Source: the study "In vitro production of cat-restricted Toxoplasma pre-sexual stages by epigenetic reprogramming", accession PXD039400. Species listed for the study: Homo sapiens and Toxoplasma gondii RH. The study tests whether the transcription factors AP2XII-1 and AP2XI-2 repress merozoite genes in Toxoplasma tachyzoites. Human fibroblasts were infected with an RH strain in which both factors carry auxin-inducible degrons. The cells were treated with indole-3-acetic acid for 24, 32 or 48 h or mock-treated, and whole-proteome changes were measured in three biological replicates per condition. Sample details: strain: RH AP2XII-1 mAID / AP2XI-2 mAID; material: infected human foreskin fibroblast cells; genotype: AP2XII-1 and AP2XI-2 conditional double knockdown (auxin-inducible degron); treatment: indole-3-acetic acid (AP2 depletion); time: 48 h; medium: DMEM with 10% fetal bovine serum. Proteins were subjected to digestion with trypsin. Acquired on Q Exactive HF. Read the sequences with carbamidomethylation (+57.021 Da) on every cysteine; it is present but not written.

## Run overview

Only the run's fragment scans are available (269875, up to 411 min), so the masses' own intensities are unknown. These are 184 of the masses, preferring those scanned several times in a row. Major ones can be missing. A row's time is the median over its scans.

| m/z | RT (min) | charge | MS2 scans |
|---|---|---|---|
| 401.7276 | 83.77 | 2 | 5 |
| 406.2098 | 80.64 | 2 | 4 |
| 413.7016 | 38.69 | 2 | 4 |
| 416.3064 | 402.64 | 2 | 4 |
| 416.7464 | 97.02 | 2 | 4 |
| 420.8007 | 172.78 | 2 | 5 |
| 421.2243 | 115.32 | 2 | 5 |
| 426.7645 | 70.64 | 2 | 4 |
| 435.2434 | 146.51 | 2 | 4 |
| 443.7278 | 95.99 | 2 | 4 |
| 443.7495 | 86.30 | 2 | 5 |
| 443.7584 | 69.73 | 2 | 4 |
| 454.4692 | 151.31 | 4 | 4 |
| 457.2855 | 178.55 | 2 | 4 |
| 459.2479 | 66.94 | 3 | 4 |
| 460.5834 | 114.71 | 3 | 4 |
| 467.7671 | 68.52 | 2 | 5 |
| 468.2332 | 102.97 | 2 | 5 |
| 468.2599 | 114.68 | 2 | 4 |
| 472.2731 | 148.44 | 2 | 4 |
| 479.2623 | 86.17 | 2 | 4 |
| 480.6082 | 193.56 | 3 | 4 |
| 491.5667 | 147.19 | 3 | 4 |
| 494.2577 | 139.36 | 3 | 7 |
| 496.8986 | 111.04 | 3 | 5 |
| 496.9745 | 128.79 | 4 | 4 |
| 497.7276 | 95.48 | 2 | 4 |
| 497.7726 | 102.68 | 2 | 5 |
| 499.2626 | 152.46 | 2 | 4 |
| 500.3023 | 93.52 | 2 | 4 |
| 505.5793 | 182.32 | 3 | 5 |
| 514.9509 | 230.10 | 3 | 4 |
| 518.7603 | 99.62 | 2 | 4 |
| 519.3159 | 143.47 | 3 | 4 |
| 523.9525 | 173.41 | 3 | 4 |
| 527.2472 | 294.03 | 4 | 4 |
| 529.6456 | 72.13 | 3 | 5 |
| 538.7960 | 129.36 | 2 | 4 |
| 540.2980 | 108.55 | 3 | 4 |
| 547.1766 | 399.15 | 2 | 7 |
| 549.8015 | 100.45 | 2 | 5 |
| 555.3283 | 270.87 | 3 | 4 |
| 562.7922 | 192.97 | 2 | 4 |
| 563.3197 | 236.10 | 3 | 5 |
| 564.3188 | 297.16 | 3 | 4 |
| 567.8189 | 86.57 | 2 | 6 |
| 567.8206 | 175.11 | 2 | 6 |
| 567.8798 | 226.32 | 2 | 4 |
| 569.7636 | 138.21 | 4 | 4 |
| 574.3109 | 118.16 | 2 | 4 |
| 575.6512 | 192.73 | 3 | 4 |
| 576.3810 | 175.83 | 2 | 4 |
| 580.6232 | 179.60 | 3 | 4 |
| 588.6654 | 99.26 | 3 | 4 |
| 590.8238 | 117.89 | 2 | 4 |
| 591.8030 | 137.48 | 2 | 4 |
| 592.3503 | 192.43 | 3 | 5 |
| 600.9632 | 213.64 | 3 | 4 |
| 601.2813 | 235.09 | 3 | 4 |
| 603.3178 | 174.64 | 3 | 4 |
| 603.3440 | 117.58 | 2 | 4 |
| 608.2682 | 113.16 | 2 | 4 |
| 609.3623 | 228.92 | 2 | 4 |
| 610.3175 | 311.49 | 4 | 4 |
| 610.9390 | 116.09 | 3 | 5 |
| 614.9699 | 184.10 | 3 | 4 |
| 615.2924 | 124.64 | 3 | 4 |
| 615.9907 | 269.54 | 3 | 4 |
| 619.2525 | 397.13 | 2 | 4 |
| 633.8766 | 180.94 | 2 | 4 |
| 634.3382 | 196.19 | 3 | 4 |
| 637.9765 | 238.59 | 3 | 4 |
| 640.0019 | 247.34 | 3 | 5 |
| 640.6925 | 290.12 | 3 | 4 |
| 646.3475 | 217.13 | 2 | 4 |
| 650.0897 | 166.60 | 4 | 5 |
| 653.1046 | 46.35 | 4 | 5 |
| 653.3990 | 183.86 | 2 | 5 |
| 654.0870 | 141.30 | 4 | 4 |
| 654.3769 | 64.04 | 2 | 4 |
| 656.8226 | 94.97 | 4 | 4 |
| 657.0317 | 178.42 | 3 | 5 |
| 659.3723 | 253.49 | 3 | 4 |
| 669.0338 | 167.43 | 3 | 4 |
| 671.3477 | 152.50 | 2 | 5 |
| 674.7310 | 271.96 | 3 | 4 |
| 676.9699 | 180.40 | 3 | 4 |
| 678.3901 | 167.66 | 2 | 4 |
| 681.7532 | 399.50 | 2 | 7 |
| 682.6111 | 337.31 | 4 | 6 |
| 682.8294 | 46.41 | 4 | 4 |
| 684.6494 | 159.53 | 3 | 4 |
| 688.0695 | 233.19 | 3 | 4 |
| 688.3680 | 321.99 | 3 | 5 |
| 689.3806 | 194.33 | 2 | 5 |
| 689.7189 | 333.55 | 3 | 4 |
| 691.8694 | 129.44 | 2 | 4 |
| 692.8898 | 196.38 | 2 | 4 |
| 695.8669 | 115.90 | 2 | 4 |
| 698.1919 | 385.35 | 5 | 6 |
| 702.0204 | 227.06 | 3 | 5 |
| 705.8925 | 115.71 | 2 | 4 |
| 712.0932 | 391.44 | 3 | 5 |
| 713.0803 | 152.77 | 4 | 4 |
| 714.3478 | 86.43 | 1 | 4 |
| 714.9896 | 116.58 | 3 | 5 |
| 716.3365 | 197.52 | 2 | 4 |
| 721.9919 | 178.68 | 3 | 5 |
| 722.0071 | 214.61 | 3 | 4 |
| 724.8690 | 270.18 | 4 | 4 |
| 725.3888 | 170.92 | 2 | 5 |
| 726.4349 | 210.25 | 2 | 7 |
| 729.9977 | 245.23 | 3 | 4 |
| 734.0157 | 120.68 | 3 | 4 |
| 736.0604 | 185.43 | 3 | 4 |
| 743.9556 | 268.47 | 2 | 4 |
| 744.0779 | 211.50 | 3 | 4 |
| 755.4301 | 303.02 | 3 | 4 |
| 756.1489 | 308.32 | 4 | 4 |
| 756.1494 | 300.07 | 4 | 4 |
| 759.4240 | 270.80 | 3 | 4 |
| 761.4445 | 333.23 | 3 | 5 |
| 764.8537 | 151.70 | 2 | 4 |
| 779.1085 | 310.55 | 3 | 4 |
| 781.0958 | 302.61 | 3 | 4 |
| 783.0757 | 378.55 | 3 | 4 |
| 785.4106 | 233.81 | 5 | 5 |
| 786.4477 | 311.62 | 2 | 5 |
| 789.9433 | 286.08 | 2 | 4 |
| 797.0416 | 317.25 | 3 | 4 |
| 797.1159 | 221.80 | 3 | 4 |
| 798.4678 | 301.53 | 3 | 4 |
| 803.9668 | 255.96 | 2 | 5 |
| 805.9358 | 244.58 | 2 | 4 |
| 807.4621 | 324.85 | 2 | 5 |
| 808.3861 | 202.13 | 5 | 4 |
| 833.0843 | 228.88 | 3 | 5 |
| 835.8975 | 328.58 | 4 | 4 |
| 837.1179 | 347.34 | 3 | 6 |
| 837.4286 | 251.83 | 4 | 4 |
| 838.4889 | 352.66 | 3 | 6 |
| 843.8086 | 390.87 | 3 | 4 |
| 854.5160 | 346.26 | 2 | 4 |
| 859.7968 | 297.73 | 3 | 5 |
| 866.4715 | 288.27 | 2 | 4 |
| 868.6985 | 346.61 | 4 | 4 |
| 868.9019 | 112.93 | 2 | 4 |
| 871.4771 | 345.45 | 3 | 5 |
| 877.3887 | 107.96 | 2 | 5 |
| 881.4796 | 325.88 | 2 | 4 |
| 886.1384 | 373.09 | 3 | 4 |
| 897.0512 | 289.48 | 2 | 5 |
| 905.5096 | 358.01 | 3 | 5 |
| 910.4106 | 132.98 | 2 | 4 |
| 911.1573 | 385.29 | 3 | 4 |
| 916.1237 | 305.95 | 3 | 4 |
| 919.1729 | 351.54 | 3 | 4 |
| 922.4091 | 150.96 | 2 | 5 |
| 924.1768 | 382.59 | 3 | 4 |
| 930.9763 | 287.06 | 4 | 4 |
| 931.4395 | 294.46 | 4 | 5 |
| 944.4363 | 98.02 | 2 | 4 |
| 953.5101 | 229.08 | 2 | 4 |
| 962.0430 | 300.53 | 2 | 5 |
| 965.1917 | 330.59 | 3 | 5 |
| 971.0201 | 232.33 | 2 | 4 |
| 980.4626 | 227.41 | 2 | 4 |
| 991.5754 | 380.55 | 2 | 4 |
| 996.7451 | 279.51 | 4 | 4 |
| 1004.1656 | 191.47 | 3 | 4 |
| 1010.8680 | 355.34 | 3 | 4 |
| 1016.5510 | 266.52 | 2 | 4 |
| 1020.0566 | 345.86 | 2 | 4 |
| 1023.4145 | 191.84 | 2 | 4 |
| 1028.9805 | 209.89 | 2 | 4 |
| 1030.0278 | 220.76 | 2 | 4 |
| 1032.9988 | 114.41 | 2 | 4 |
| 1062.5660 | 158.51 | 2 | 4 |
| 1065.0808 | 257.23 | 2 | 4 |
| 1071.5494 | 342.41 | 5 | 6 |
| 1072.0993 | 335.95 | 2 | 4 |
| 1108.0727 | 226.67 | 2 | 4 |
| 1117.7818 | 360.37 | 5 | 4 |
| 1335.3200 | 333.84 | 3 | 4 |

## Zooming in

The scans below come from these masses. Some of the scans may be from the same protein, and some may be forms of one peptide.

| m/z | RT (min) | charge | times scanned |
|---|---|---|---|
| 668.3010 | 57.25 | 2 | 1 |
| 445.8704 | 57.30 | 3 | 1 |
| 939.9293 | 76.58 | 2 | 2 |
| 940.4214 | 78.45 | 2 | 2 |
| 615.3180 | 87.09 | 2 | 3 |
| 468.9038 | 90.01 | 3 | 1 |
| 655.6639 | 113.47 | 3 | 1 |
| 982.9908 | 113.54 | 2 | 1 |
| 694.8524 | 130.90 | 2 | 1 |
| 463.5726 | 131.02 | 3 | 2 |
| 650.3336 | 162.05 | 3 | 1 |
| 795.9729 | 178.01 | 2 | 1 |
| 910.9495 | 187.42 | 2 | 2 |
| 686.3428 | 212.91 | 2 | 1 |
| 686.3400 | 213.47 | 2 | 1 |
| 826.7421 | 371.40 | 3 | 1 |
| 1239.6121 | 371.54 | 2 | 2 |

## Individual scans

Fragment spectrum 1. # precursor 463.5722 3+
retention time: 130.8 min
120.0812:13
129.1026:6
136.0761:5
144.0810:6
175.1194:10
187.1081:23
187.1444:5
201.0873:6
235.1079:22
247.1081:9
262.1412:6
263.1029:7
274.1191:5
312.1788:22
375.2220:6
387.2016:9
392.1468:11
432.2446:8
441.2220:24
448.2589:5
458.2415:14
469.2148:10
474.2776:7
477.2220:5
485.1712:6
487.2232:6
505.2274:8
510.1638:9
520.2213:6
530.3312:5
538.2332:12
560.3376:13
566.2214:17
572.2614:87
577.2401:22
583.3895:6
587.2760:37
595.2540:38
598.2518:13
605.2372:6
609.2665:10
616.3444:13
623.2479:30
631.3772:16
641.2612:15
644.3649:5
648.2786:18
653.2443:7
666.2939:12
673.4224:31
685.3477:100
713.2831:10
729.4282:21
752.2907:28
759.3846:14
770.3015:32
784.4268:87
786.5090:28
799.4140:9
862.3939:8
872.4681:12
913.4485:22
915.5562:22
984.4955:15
Interpreted peaks: {"y1": 175.1194, "y2": 312.1788, "y3": 441.2220, "y4": 572.2614, "y5": 685.3477, "y8": 984.4955, "b2-H2O": 274.1191, "b3-H2O": 387.2016, "b4-H2O": 458.2415, "Imm-Y": 136.0761}
Proposed peptide: QYLAEVLMEHR
Posterior probability: 99%

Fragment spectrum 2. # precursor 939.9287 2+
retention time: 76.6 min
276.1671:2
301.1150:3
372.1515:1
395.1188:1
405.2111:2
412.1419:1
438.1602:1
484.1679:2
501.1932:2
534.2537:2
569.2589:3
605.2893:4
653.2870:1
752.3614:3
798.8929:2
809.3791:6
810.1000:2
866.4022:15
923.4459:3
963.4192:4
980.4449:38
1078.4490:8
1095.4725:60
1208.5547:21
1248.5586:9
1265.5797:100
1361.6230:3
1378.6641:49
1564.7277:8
Interpreted peaks: {"y2": 276.1671, "y3": 405.2111, "y4": 534.2537, "y5": 605.2893, "y6": 752.3614, "y7": 809.3791, "y8": 866.4022, "y9": 980.4449, "y10": 1095.4725, "y11": 1208.5547, "y12": 1265.5797, "y13": 1378.6641, "y15": 1564.7277, "b4": 372.1515, "b5": 501.1932, "y9-NH3": 963.4192, "y10-NH3": 1078.4490, "y12-NH3": 1248.5586, "b5-NH3": 484.1679, "b7-H2O": 653.2870, "int(ENG)": 301.1150}
Proposed peptide: AENGELGIDNGGFAEETR
Posterior probability: 99%

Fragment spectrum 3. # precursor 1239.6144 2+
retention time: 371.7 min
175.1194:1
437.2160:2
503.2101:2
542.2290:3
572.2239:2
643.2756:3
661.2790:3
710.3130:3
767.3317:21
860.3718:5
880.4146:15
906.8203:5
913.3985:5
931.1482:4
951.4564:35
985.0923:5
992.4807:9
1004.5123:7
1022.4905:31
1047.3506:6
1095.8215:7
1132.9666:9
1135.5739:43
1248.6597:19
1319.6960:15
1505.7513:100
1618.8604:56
Interpreted peaks: {"y1": 175.1194, "y3": 437.2160, "y6": 710.3130, "y7": 767.3317, "y8": 880.4146, "y9": 951.4564, "y10": 1022.4905, "y11": 1135.5739, "y12": 1248.6597, "y13": 1319.6960, "y15": 1505.7513, "y16": 1618.8604, "b6": 503.2101, "b8": 661.2790, "b10": 860.3718, "b7-H2O": 572.2239, "b8-H2O": 643.2756}
Proposed peptide: TASAGDSAAQLGEAILAALGSGEFDR
Posterior probability: 99%

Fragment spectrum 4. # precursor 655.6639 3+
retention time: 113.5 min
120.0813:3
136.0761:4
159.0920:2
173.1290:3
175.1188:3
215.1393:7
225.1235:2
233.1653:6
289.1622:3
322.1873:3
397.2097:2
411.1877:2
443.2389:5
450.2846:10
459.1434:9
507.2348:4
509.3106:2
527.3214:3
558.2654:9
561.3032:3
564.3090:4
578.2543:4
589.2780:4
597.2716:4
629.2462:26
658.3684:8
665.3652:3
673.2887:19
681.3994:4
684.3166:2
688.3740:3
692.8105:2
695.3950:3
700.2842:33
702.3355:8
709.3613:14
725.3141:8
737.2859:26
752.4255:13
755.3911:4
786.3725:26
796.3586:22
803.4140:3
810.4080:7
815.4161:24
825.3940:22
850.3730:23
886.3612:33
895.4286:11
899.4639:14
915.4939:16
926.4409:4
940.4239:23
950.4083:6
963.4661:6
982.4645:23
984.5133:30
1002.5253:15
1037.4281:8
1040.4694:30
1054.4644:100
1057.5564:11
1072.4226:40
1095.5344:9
Interpreted peaks: {"y1": 175.1188, "y2": 289.1622, "y4": 507.2348, "y6": 737.2859, "y7": 850.3730, "y8": 963.4661, "b5": 527.3214, "b7": 681.3994, "b8": 752.4255, "b9": 915.4939, "b10": 1002.5253, "y4-CH4SO": 443.2389, "y5-CH4SO": 558.2654, "y6-CH4SO": 673.2887, "y7-CH4SO": 786.3725, "y8-CH4SO": 899.4639, "b5-H2O": 509.3106, "b10-H2O": 984.5133, "Imm-Y": 136.0761}
Proposed peptide: KSPITPGAYSILDDAM[+15.9949]NR
Posterior probability: 99%

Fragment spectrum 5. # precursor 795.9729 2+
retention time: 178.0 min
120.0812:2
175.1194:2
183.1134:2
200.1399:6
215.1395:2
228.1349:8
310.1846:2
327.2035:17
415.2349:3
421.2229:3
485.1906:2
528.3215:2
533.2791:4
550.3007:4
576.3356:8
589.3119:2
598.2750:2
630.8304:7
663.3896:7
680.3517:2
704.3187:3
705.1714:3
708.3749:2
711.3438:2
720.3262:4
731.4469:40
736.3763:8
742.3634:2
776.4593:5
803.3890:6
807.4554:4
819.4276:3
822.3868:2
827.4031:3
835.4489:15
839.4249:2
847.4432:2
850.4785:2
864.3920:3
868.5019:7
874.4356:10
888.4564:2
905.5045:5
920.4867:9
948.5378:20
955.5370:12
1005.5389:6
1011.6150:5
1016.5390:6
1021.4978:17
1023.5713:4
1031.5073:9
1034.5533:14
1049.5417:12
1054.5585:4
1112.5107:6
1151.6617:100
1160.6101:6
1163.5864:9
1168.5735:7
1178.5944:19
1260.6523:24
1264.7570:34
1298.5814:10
Interpreted peaks: {"y7": 731.4469, "y8": 868.5019, "y9": 955.5370, "y11": 1151.6617, "y11 2+": 576.3356, "y12": 1264.7570, "b2": 228.1349, "b3": 327.2035, "a2": 200.1399, "int(PAFV)": 415.2349, "int(PVSH)": 421.2229, "int(PAFVL)": 528.3215, "int(PVSHPA)": 589.3119, "Imm-F": 120.0812}
Proposed peptide: NLVLPVSHPAFVLGK
Posterior probability: 90%

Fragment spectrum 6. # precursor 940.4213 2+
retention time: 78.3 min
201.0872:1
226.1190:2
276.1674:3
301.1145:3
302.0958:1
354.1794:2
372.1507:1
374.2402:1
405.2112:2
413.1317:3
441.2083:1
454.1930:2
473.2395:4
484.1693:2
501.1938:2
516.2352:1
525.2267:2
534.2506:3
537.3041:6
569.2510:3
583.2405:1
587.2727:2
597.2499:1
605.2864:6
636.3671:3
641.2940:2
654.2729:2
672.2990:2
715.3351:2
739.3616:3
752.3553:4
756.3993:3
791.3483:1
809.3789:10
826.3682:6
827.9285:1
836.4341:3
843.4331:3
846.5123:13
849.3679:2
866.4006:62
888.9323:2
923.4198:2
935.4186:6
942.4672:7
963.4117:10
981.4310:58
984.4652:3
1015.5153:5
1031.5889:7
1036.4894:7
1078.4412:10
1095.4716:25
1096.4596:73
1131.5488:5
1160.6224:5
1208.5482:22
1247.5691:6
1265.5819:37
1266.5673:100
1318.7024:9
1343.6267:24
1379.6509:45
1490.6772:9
Compared with scan 2, this peptide measures about 0.99 Da heavier. Recurring here: that scan's b5, y2, y3, y4, y5, y6, y7 and y8. Moved by the same mass: that scan's y9 to 981.4310, y10 to 1096.4596, y12 to 1266.5673, y13 to 1379.6509.
Interpreted peaks: {"y2": 276.1674, "y3": 405.2112, "y4": 534.2506, "y5": 605.2864, "y6": 752.3553, "y7": 809.3789, "y8": 866.4006, "y9": 981.4310, "y10": 1096.4596, "y12": 1266.5673, "y13": 1379.6509, "b2": 201.0872, "b4": 372.1507, "b5": 501.1938, "y4-H2O": 516.2352, "y5-H2O": 587.2727, "y8-NH3": 849.3679, "y9-H2O": 963.4117, "y10-H2O": 1078.4412, "y14-H2O": 1490.6772, "b5-NH3": 484.1693, "b6-NH3": 597.2499, "b7-NH3": 654.2729, "int(ENG)": 301.1145}
Proposed peptide: AENGELGIDN[+0.9840]GGFAEETR
Posterior probability: 75%

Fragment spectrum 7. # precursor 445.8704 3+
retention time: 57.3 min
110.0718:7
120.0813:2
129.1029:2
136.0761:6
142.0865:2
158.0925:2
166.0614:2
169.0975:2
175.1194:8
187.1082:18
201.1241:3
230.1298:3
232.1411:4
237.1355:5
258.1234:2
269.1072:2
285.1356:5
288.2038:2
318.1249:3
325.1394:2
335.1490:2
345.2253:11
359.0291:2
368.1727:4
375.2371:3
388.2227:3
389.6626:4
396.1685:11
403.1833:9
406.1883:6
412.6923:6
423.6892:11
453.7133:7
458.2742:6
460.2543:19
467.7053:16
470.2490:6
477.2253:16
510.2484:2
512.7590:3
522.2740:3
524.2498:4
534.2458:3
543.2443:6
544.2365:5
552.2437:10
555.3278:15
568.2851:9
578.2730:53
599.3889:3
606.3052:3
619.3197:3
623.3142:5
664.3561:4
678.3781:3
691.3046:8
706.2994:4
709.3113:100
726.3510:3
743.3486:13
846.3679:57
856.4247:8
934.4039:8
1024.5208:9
Interpreted peaks: {"y1": 175.1194, "y2": 335.1490, "y3": 406.1883, "y4": 477.2253, "y5": 578.2730, "y6": 709.3113, "y7": 846.3679, "y7 2+": 423.6892, "y1-NH3": 158.0925, "y2-NH3": 318.1249, "y6-H2O": 691.3046, "y9-H2O 2+": 552.2437, "a2": 187.1082, "int(HM)": 269.1072, "int(FH)": 285.1356, "int(QFHM)": 544.2365, "Imm-H": 110.0718, "Imm-F": 120.0813}
Proposed peptide: DVQFHMTAACR
Posterior probability: 99%

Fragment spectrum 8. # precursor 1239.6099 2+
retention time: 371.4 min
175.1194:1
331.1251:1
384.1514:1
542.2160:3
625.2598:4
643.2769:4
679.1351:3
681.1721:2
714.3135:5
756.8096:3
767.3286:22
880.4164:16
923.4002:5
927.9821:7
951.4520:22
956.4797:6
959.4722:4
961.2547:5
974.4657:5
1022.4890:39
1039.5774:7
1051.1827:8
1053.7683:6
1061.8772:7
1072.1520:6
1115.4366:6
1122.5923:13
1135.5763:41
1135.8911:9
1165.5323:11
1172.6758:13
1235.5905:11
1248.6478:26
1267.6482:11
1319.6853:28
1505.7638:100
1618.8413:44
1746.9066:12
The same precursor as scan 3 and at about the same time. Shared peaks include that scan's y8, y9, y10, y11, y12, y13, y15 and y16.
Interpreted peaks: {"y1": 175.1194, "y7": 767.3286, "y8": 880.4164, "y9": 951.4520, "y10": 1022.4890, "y11": 1135.5763, "y12": 1248.6478, "y13": 1319.6853, "y15": 1505.7638, "y16": 1618.8413, "y17": 1746.9066, "b8-H2O": 643.2769, "b9-H2O": 714.3135, "int(SAGD)": 331.1251}
Proposed peptide: TASAGDSAAQLGEAILAALGSGEFDR
Posterior probability: 90%

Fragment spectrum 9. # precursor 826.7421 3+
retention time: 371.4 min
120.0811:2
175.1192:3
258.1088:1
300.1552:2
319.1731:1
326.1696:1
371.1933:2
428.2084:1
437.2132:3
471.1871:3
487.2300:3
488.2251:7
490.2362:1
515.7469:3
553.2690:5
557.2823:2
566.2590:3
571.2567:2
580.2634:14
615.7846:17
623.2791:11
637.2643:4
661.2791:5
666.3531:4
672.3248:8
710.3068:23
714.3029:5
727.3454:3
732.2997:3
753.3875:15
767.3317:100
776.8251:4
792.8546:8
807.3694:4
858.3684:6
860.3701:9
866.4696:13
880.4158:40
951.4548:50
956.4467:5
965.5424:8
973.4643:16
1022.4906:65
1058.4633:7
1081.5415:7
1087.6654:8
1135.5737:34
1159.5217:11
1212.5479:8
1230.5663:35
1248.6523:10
The same neutral mass as scan 8, in a different charge state and at about the same time. Shared peaks include that scan's y1, y7, y8, y9, y10, y11 and y12.
Interpreted peaks: {"y1": 175.1192, "y3": 437.2132, "y4": 566.2590, "y5": 623.2791, "y6": 710.3068, "y7": 767.3317, "y8": 880.4158, "y9": 951.4548, "y10": 1022.4906, "y11": 1135.5737, "y12": 1248.6523, "y15 2+": 753.3875, "b8": 661.2791, "b10": 860.3701, "b11": 973.4643, "b13": 1159.5217, "b14": 1230.5663, "b9-H2O": 714.3029, "b14-H2O": 1212.5479, "int(GEA)": 258.1088, "int(LGE)": 300.1552, "int(LGEA)": 371.1933, "Imm-F": 120.0811}
Proposed peptide: TASAGDSAAQLGEAILAALGSGEFDR
Posterior probability: 99%

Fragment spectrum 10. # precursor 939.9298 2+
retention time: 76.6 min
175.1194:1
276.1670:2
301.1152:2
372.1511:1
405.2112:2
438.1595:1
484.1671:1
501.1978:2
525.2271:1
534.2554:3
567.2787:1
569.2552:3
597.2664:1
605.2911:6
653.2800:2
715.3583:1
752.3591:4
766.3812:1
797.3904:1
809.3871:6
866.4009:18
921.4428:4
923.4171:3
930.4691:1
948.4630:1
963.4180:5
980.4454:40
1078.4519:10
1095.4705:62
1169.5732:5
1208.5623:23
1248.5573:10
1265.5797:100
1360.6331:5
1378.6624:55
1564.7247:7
The same precursor as scan 2 and at about the same time. Shared peaks include scan 2's y7, y8, y9, y10, y11, y12, y13 and y15.
Interpreted peaks: {"y1": 175.1194, "y2": 276.1670, "y3": 405.2112, "y4": 534.2554, "y5": 605.2911, "y6": 752.3591, "y7": 809.3871, "y8": 866.4009, "y9": 980.4454, "y10": 1095.4705, "y11": 1208.5623, "y12": 1265.5797, "y13": 1378.6624, "y15": 1564.7247, "b4": 372.1511, "b5": 501.1978, "y9-NH3": 963.4180, "y10-NH3": 1078.4519, "y12-NH3": 1248.5573, "b5-NH3": 484.1671, "b8-H2O": 766.3812, "int(ENG)": 301.1152}
Proposed peptide: AENGELGIDNGGFAEETR
Posterior probability: 99%

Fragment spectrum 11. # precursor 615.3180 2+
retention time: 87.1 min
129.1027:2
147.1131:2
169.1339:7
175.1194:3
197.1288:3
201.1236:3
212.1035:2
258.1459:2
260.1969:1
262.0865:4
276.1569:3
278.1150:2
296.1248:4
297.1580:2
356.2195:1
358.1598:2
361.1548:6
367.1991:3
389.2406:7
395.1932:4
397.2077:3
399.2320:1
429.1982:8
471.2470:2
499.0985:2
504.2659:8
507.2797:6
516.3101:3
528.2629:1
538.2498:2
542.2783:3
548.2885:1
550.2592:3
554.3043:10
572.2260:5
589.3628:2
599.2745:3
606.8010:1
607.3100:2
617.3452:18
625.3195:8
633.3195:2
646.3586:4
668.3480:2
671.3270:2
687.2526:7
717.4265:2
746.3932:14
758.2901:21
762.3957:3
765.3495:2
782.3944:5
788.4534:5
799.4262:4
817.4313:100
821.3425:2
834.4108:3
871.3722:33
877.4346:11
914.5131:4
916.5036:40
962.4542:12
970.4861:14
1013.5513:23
Interpreted peaks: {"y1": 147.1131, "y2": 276.1569, "y3": 389.2406, "y4": 504.2659, "y5": 617.3452, "y6": 746.3932, "y7": 817.4313, "y8": 916.5036, "y9": 1013.5513, "y9 2+": 507.2797, "y1-H2O": 129.1027, "y2-H2O": 258.1459, "y7-H2O": 799.4262, "y10-NH3 2+": 542.2783, "b3-H2O": 296.1248, "b4-H2O": 395.1932, "parent-NH3 2+": 606.8010, "int(PV-CO)": 169.1339, "int(PV)": 197.1288, "int(ELD)": 358.1598, "int(PVAE)": 397.2077, "int(AELD)": 429.1982, "int(ELDI)": 471.2470, "int(PVAELD)": 625.3195}
Proposed peptide: ESPVAELDIEK
Posterior probability: 99%
Probably co-isolated: KGEEQYVQHLLQPQNNPQGPR, 4+, precursor 615.82. Ions: y1 175.1194, y5 554.3043, y6 668.3480, y7 782.3944, b8 962.4542

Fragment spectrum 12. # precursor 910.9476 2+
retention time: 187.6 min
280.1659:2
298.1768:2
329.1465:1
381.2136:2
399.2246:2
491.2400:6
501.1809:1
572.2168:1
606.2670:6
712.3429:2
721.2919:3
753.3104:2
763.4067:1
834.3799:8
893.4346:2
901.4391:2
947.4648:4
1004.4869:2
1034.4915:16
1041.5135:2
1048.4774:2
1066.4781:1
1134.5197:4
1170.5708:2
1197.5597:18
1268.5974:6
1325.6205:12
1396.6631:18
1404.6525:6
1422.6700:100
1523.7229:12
Interpreted peaks: {"y4": 491.2400, "y5": 606.2670, "y6": 721.2919, "y7": 834.3799, "y8": 947.4648, "y9": 1034.4915, "y10": 1197.5597, "y11": 1268.5974, "y12": 1325.6205, "y13": 1422.6700, "y14": 1523.7229, "b3": 298.1768, "b4": 399.2246, "y13-H2O": 1404.6525, "b3-H2O": 280.1659, "b4-H2O": 381.2136}
Proposed peptide: SPITPGAYSILDDAMNR
Posterior probability: 99%

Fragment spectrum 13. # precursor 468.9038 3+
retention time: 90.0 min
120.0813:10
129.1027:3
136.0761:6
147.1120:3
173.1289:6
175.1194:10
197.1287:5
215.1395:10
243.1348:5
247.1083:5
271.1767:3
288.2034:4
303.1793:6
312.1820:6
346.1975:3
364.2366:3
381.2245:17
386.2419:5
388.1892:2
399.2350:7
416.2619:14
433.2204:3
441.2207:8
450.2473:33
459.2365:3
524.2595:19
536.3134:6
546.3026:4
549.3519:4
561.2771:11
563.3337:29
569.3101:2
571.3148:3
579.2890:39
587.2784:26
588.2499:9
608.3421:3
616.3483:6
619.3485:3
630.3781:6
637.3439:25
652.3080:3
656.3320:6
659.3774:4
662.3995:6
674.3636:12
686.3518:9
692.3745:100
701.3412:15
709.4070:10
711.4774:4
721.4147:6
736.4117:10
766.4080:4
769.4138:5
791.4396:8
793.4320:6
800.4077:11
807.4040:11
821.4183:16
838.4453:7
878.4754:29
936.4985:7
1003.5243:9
Relative to scan 1, the neutral mass is about 15.99 Da heavier. The peaks in common include scan 1's y1, y2 and y3. Moved by the same mass: scan 1's y4 to 588.2499, y5 to 701.3412.
Interpreted peaks: {"y1": 175.1194, "y2": 312.1820, "y3": 441.2207, "y4": 588.2499, "y5": 701.3412, "y6": 800.4077, "y4-CH4SO": 524.2595, "y5-CH4SO": 637.3439, "y6-CH4SO": 736.4117, "b3-NH3": 388.1892, "b5-H2O": 587.2784, "b6-H2O": 686.3518, "Imm-Y": 136.0761}
Proposed peptide: QYLAEVLM[+15.9949]EHR
Posterior probability: 99%

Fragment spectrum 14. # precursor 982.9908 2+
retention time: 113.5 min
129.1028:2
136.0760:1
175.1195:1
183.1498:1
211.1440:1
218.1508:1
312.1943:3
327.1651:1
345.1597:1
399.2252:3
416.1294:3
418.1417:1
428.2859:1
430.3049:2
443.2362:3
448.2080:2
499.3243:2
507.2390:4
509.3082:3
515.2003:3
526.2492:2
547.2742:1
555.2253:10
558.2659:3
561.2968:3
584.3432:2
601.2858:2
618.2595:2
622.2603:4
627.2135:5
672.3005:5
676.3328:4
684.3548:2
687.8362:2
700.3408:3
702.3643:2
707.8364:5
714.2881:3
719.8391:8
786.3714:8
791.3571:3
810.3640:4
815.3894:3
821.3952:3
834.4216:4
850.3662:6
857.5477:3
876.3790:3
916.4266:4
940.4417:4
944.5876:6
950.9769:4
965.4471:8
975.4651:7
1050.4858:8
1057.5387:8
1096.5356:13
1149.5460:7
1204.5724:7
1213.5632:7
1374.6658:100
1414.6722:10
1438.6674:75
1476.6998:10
The same neutral mass as scan 4, at another charge and at about the same time. Shared peaks include that scan's y1, y4 and y7.
Interpreted peaks: {"y1": 175.1195, "y4": 507.2390, "y5": 622.2603, "y7": 850.3662, "y9": 1050.4858, "y10": 1213.5632, "y13": 1438.6674, "y13 2+": 719.8391, "y4-CH4SO": 443.2362, "y5-CH4SO": 558.2659, "y7-CH4SO": 786.3714, "y13-CH4SO": 1374.6658, "y13-CH4SO 2+": 687.8362, "b5-H2O": 509.3082, "int(PIT)": 312.1943, "int(TPGA)": 327.1651, "int(SPIT)": 399.2252, "Imm-Y": 136.0760}
Proposed peptide: KSPITPGAYSILDDAM[+15.9949]NR
Posterior probability: 90%

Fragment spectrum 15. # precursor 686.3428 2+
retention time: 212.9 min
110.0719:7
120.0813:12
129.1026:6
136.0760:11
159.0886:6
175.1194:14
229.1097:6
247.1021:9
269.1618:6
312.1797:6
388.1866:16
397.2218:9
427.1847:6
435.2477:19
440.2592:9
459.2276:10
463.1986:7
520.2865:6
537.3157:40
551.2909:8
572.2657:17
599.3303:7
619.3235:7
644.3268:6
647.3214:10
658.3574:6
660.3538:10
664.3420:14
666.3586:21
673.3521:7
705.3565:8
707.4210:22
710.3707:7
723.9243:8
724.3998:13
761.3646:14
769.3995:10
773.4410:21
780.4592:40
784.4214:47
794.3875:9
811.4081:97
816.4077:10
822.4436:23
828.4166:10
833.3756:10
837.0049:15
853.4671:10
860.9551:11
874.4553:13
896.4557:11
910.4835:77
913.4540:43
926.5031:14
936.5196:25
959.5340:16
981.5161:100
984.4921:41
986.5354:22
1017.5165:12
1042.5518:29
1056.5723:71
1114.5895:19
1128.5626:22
Compared with scan 1, the neutral mass is about 17.02 Da lighter. The peaks in common include that scan's y1, y2, y4 and y8.
Interpreted peaks: {"y1": 175.1194, "y2": 312.1797, "y4": 572.2657, "y6": 784.4214, "y7": 913.4540, "y8": 984.4921, "b3": 388.1866, "b4": 459.2276, "Imm-H": 110.0719, "Imm-Y": 136.0760}
Proposed peptide: [-17.0265]-QYLAEVLMEHR
Posterior probability: 99%

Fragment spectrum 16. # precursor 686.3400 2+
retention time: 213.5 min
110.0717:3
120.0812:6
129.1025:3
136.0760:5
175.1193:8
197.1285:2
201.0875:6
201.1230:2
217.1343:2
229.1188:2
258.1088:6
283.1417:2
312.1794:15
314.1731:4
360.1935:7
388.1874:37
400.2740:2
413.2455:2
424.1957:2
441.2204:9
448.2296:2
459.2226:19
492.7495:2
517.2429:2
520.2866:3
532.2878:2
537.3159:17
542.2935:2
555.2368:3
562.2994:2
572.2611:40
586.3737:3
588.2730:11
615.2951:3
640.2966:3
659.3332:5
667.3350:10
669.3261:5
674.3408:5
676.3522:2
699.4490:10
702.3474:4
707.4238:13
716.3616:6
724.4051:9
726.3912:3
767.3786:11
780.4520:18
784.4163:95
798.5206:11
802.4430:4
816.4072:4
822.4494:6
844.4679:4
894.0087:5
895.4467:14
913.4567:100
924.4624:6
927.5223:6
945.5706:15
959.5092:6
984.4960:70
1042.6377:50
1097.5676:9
The same precursor as scan 15. Shared peaks include that scan's b3, b4, y1, y2, y4, y6, y7 and y8.
Interpreted peaks: {"y1": 175.1193, "y2": 312.1794, "y3": 441.2204, "y4": 572.2611, "y6": 784.4163, "y7": 913.4567, "y8": 984.4960, "y8 2+": 492.7495, "y9": 1097.5676, "b3": 388.1874, "b4": 459.2226, "b5": 588.2730, "y3-NH3": 424.1957, "y4-NH3": 555.2368, "y5-H2O": 667.3350, "y6-NH3": 767.3786, "y7-H2O": 895.4467, "y7-H2O 2+": 448.2296, "b6-H2O": 669.3261, "a3": 360.1935, "int(AE)": 201.0875, "int(EV-CO)": 201.1230, "int(EV)": 229.1188, "int(LAE)": 314.1731, "Imm-H": 110.0717, "Imm-Y": 136.0760}
Proposed peptide: [-17.0265]-QYLAEVLMEHR
Posterior probability: 99%

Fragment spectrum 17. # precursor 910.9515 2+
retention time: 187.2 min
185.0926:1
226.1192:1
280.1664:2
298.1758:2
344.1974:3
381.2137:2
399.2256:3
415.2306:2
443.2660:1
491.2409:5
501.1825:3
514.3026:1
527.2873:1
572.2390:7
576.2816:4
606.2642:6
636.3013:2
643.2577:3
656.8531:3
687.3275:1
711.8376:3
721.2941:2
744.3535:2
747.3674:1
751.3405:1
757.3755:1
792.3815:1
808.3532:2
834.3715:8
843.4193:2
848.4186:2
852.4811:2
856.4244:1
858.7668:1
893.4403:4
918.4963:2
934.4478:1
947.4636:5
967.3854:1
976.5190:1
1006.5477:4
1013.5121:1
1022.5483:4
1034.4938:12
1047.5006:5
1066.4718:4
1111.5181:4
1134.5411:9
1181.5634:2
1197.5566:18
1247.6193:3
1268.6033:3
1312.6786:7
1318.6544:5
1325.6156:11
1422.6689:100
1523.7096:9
The same precursor as scan 12 and at about the same time. Shared peaks include scan 12's y7, y8, y9, y10, y11, y12, y13 and y14.
Interpreted peaks: {"y4": 491.2409, "y5": 606.2642, "y6": 721.2941, "y7": 834.3715, "y8": 947.4636, "y9": 1034.4938, "y10": 1197.5566, "y11": 1268.6033, "y12": 1325.6156, "y13": 1422.6689, "y13 2+": 711.8376, "y14": 1523.7096, "b2": 185.0926, "b3": 298.1758, "b4": 399.2256, "b3-H2O": 280.1664, "b4-H2O": 381.2137, "b9-H2O": 856.4244, "int(PGA)": 226.1192}
Proposed peptide: SPITPGAYSILDDAMNR
Posterior probability: 99%

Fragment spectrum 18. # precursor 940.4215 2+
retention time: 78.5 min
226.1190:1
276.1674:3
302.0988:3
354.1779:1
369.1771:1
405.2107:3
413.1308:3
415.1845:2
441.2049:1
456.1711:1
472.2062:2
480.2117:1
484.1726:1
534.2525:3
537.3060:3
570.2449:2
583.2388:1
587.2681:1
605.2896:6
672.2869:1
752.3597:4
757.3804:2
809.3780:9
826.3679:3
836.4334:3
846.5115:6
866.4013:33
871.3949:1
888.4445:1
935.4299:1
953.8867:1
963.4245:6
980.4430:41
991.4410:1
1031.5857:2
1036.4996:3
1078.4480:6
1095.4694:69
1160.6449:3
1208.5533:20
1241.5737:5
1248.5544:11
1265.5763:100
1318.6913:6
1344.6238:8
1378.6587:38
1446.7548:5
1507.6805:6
Against scan 10, the neutral mass is about 0.98 Da heavier. The peaks in common include that scan's y6, y7, y8, y9, y10, y11, y12 and y13.
Interpreted peaks: {"y2": 276.1674, "y3": 405.2107, "y4": 534.2525, "y5": 605.2896, "y6": 752.3597, "y7": 809.3780, "y8": 866.4013, "y9": 980.4430, "y10": 1095.4694, "y11": 1208.5533, "y12": 1265.5763, "y13": 1378.6587, "b7": 672.2869, "y9-NH3": 963.4245, "y10-NH3": 1078.4480, "y12-NH3": 1248.5544, "b5-H2O": 484.1726, "int(EN[+0.9840]G)": 302.0988, "int(N[+0.9840]GEL)": 415.1845}
Proposed peptide: AEN[+0.9840]GELGIDNGGFAEETR
Posterior probability: 90%

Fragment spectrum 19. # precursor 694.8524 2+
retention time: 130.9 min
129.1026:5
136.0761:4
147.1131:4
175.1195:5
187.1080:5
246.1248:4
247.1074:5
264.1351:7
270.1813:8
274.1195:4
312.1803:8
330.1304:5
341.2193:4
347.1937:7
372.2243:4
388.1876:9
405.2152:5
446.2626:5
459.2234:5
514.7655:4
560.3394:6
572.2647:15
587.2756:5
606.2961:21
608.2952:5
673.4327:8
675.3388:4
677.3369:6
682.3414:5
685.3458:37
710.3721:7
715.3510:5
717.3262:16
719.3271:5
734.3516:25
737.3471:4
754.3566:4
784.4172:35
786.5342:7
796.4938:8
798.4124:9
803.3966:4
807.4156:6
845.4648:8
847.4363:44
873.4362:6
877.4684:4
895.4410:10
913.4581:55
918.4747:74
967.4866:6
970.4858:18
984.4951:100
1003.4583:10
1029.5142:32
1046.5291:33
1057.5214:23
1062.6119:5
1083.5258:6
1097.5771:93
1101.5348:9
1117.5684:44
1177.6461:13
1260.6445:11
Same neutral mass as scan 1, in a different charge state and at about the same time. The peaks in common include that scan's y1, y2, y4, y5 and y8.
Interpreted peaks: {"y1": 175.1195, "y2": 312.1803, "y4": 572.2647, "y5": 685.3458, "y6": 784.4172, "y7": 913.4581, "y8": 984.4951, "y9": 1097.5771, "y10": 1260.6445, "b3": 405.2152, "y7-H2O": 895.4410, "b2-H2O": 274.1195, "b3-NH3": 388.1876, "b4-NH3": 459.2234, "a2": 264.1351, "Imm-Y": 136.0761}
Proposed peptide: QYLAEVLMEHR
Posterior probability: 99%
Probably co-isolated: LGVAQALQCVAEK, 2+, precursor 693.88. Ions: y1 147.1131, b3 270.1813, b4 341.2193, y3 347.1937, y4 446.2626, y5 606.2961, y6 734.3516, y7 847.4363, y8 918.4747, y9 1046.5291, y10 1117.5684

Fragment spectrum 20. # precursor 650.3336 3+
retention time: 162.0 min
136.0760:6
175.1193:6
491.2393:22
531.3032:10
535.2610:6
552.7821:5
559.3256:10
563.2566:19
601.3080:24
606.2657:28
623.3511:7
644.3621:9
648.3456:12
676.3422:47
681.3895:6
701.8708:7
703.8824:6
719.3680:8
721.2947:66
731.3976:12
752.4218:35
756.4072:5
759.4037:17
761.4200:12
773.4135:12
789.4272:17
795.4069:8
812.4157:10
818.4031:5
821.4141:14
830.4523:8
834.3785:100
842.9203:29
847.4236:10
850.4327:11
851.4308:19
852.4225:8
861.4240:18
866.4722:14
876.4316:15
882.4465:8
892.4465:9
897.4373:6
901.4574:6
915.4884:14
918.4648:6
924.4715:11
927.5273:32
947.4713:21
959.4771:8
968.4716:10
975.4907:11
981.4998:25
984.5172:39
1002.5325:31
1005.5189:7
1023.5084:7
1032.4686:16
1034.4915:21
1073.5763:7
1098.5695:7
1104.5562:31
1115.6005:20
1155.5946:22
Compared with scan 14, this peptide measures about 15.99 Da lighter. The peaks in common include scan 14's y1. Moved by the same mass: that scan's y4 to 491.2393, y5 to 606.2657, y7 to 834.3785, y9 to 1034.4915.
Interpreted peaks: {"y1": 175.1193, "y4": 491.2393, "y5": 606.2657, "y6": 721.2947, "y7": 834.3785, "y8": 947.4713, "y9": 1034.4915, "b7": 681.3895, "b8": 752.4218, "b9": 915.4884, "b10": 1002.5325, "b11": 1115.6005, "b10-H2O": 984.5172, "b11-NH3": 1098.5695, "Imm-Y": 136.0760}
Proposed peptide: KSPITPGAYSILDDAMNR
Posterior probability: 99%

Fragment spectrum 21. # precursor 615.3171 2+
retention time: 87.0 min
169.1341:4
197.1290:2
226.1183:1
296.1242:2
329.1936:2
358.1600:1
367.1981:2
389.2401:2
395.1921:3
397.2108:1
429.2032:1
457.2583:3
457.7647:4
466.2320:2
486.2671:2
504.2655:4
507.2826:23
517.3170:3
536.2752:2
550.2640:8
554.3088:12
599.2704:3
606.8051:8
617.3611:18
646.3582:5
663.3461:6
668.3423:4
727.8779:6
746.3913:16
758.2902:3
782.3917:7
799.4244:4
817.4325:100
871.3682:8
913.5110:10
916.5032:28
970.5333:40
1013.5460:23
Same precursor as scan 11 and at about the same time. The peaks in common include that scan's y3, y4, y6, y7, y8, y9 and y9 2+.
Interpreted peaks: {"y3": 389.2401, "y4": 504.2655, "y5": 617.3611, "y6": 746.3913, "y7": 817.4325, "y8": 916.5032, "y9": 1013.5460, "y9 2+": 507.2826, "y7-H2O": 799.4244, "b3-H2O": 296.1242, "b4-H2O": 395.1921, "b5-H2O": 466.2320, "parent-NH3 2+": 606.8051, "int(PV-CO)": 169.1341, "int(PV)": 197.1290, "int(ELD)": 358.1600, "int(PVAE)": 397.2108}
Proposed peptide: ESPVAELDIEK
Posterior probability: 99%

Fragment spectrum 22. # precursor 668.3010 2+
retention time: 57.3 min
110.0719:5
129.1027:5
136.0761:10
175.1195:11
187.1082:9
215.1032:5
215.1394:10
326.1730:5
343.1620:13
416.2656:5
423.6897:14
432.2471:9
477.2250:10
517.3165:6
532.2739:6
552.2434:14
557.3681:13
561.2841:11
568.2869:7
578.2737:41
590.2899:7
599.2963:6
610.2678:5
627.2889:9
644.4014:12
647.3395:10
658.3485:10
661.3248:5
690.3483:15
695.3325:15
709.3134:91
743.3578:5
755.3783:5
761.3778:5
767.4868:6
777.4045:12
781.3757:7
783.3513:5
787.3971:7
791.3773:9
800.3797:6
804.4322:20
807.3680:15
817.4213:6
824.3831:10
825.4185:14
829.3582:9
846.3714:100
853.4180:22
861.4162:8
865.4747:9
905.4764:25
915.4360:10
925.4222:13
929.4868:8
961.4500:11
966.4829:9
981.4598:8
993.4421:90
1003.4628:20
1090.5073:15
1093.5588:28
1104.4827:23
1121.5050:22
The same neutral mass as scan 7, in a different charge state and at about the same time. Shared peaks include scan 7's y1, y4, y5, y6, y7 and y7 2+.
Interpreted peaks: {"y1": 175.1195, "y4": 477.2250, "y5": 578.2737, "y6": 709.3134, "y7": 846.3714, "y7 2+": 423.6897, "y8": 993.4421, "y9": 1121.5050, "b2": 215.1032, "b3": 343.1620, "b5": 627.2889, "y9-NH3": 1104.4827, "y9-H2O 2+": 552.2434, "b5-NH3": 610.2678, "a2": 187.1082, "a5": 599.2963, "Imm-H": 110.0719}
Proposed peptide: DVQFHMTAACR
Posterior probability: 99%

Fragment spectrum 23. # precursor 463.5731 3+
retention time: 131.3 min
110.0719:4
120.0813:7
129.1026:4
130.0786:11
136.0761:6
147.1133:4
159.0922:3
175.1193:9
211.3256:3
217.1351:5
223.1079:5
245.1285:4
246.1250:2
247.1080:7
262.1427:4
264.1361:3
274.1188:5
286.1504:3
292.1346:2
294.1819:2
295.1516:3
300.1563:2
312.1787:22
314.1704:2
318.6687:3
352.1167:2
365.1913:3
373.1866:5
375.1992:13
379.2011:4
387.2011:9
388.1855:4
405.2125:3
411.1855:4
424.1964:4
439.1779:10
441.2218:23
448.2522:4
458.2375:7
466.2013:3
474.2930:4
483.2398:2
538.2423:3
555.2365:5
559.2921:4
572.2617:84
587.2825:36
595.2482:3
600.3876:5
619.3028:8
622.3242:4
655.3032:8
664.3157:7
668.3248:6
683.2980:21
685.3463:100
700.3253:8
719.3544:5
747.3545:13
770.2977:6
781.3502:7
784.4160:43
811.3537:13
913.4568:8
The same precursor as scan 1. The peaks in common include that scan's y1, y2, y3, y4 and y5.
Interpreted peaks: {"y1": 175.1193, "y2": 312.1787, "y3": 441.2218, "y4": 572.2617, "y5": 685.3463, "y6": 784.4160, "y7": 913.4568, "b3": 405.2125, "y2-NH3": 295.1516, "y3-NH3": 424.1964, "y4-NH3": 555.2365, "y5-NH3": 668.3248, "b2-H2O": 274.1188, "b3-H2O": 387.2011, "b3-NH3": 388.1855, "b4-H2O": 458.2375, "b5-H2O": 587.2825, "a2": 264.1361, "int(AEV)": 300.1563, "int(LAE)": 314.1704, "Imm-H": 110.0719, "Imm-Y": 136.0761}
Proposed peptide: QYLAEVLMEHR
Posterior probability: 99%

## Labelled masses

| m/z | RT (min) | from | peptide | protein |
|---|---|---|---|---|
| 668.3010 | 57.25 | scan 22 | DVQFHMTAACR | Transmembrane protein (A0A7J6K800) |
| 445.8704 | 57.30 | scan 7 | DVQFHMTAACR | Transmembrane protein (A0A7J6K800) |
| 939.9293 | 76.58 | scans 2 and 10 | AENGELGIDNGGFAEETR | Transmembrane protein (A0A7J6K800) |
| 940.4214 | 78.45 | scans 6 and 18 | AEN[+0.9840]GELGIDNGGFAEETR | Transmembrane protein (A0A7J6K800) |
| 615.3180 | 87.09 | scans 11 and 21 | ESPVAELDIEK | Transmembrane protein (A0A7J6K800) |
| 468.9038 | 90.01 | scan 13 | QYLAEVLM[+15.9949]EHR | Transmembrane protein (A0A7J6K800) |
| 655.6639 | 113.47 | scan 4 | KSPITPGAYSILDDAM[+15.9949]NR | Transmembrane protein (A0A7J6K800) |
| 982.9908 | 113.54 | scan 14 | KSPITPGAYSILDDAM[+15.9949]NR | Transmembrane protein (A0A7J6K800) |
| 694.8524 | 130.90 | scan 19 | QYLAEVLMEHR | Transmembrane protein (A0A7J6K800) |
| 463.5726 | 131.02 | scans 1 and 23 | QYLAEVLMEHR | Transmembrane protein (A0A7J6K800) |
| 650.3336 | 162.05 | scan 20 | KSPITPGAYSILDDAMNR | Transmembrane protein (A0A7J6K800) |
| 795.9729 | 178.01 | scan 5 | NLVLPVSHPAFVLGK | Transmembrane protein (A0A7J6K800) |
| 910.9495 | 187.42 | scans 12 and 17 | SPITPGAYSILDDAMNR | Transmembrane protein (A0A7J6K800) |
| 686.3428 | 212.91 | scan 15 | [-17.0265]-QYLAEVLMEHR | Transmembrane protein (A0A7J6K800) |
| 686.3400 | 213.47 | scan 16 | [-17.0265]-QYLAEVLMEHR | Transmembrane protein (A0A7J6K800) |
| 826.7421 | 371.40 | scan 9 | TASAGDSAAQLGEAILAALGSGEFDR | Transmembrane protein (A0A7J6K800) |
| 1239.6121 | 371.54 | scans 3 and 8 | TASAGDSAAQLGEAILAALGSGEFDR | Transmembrane protein (A0A7J6K800) |

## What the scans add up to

- Scans 1, 2, 3, 4, 5, 7, 8, 9, 10, 11, 12, 13, 14, 15, 16, 17, 18, 19, 20, 21, 22 and 23: 8 peptides of Transmembrane protein (TGRH88_029050, A0A7J6K800, Toxoplasma gondii). These scans cover residues 76-93, 109-134, 145-155, 172-182, 194-219 and 230-247 of its 663 residues. Scan 6 may belong here too.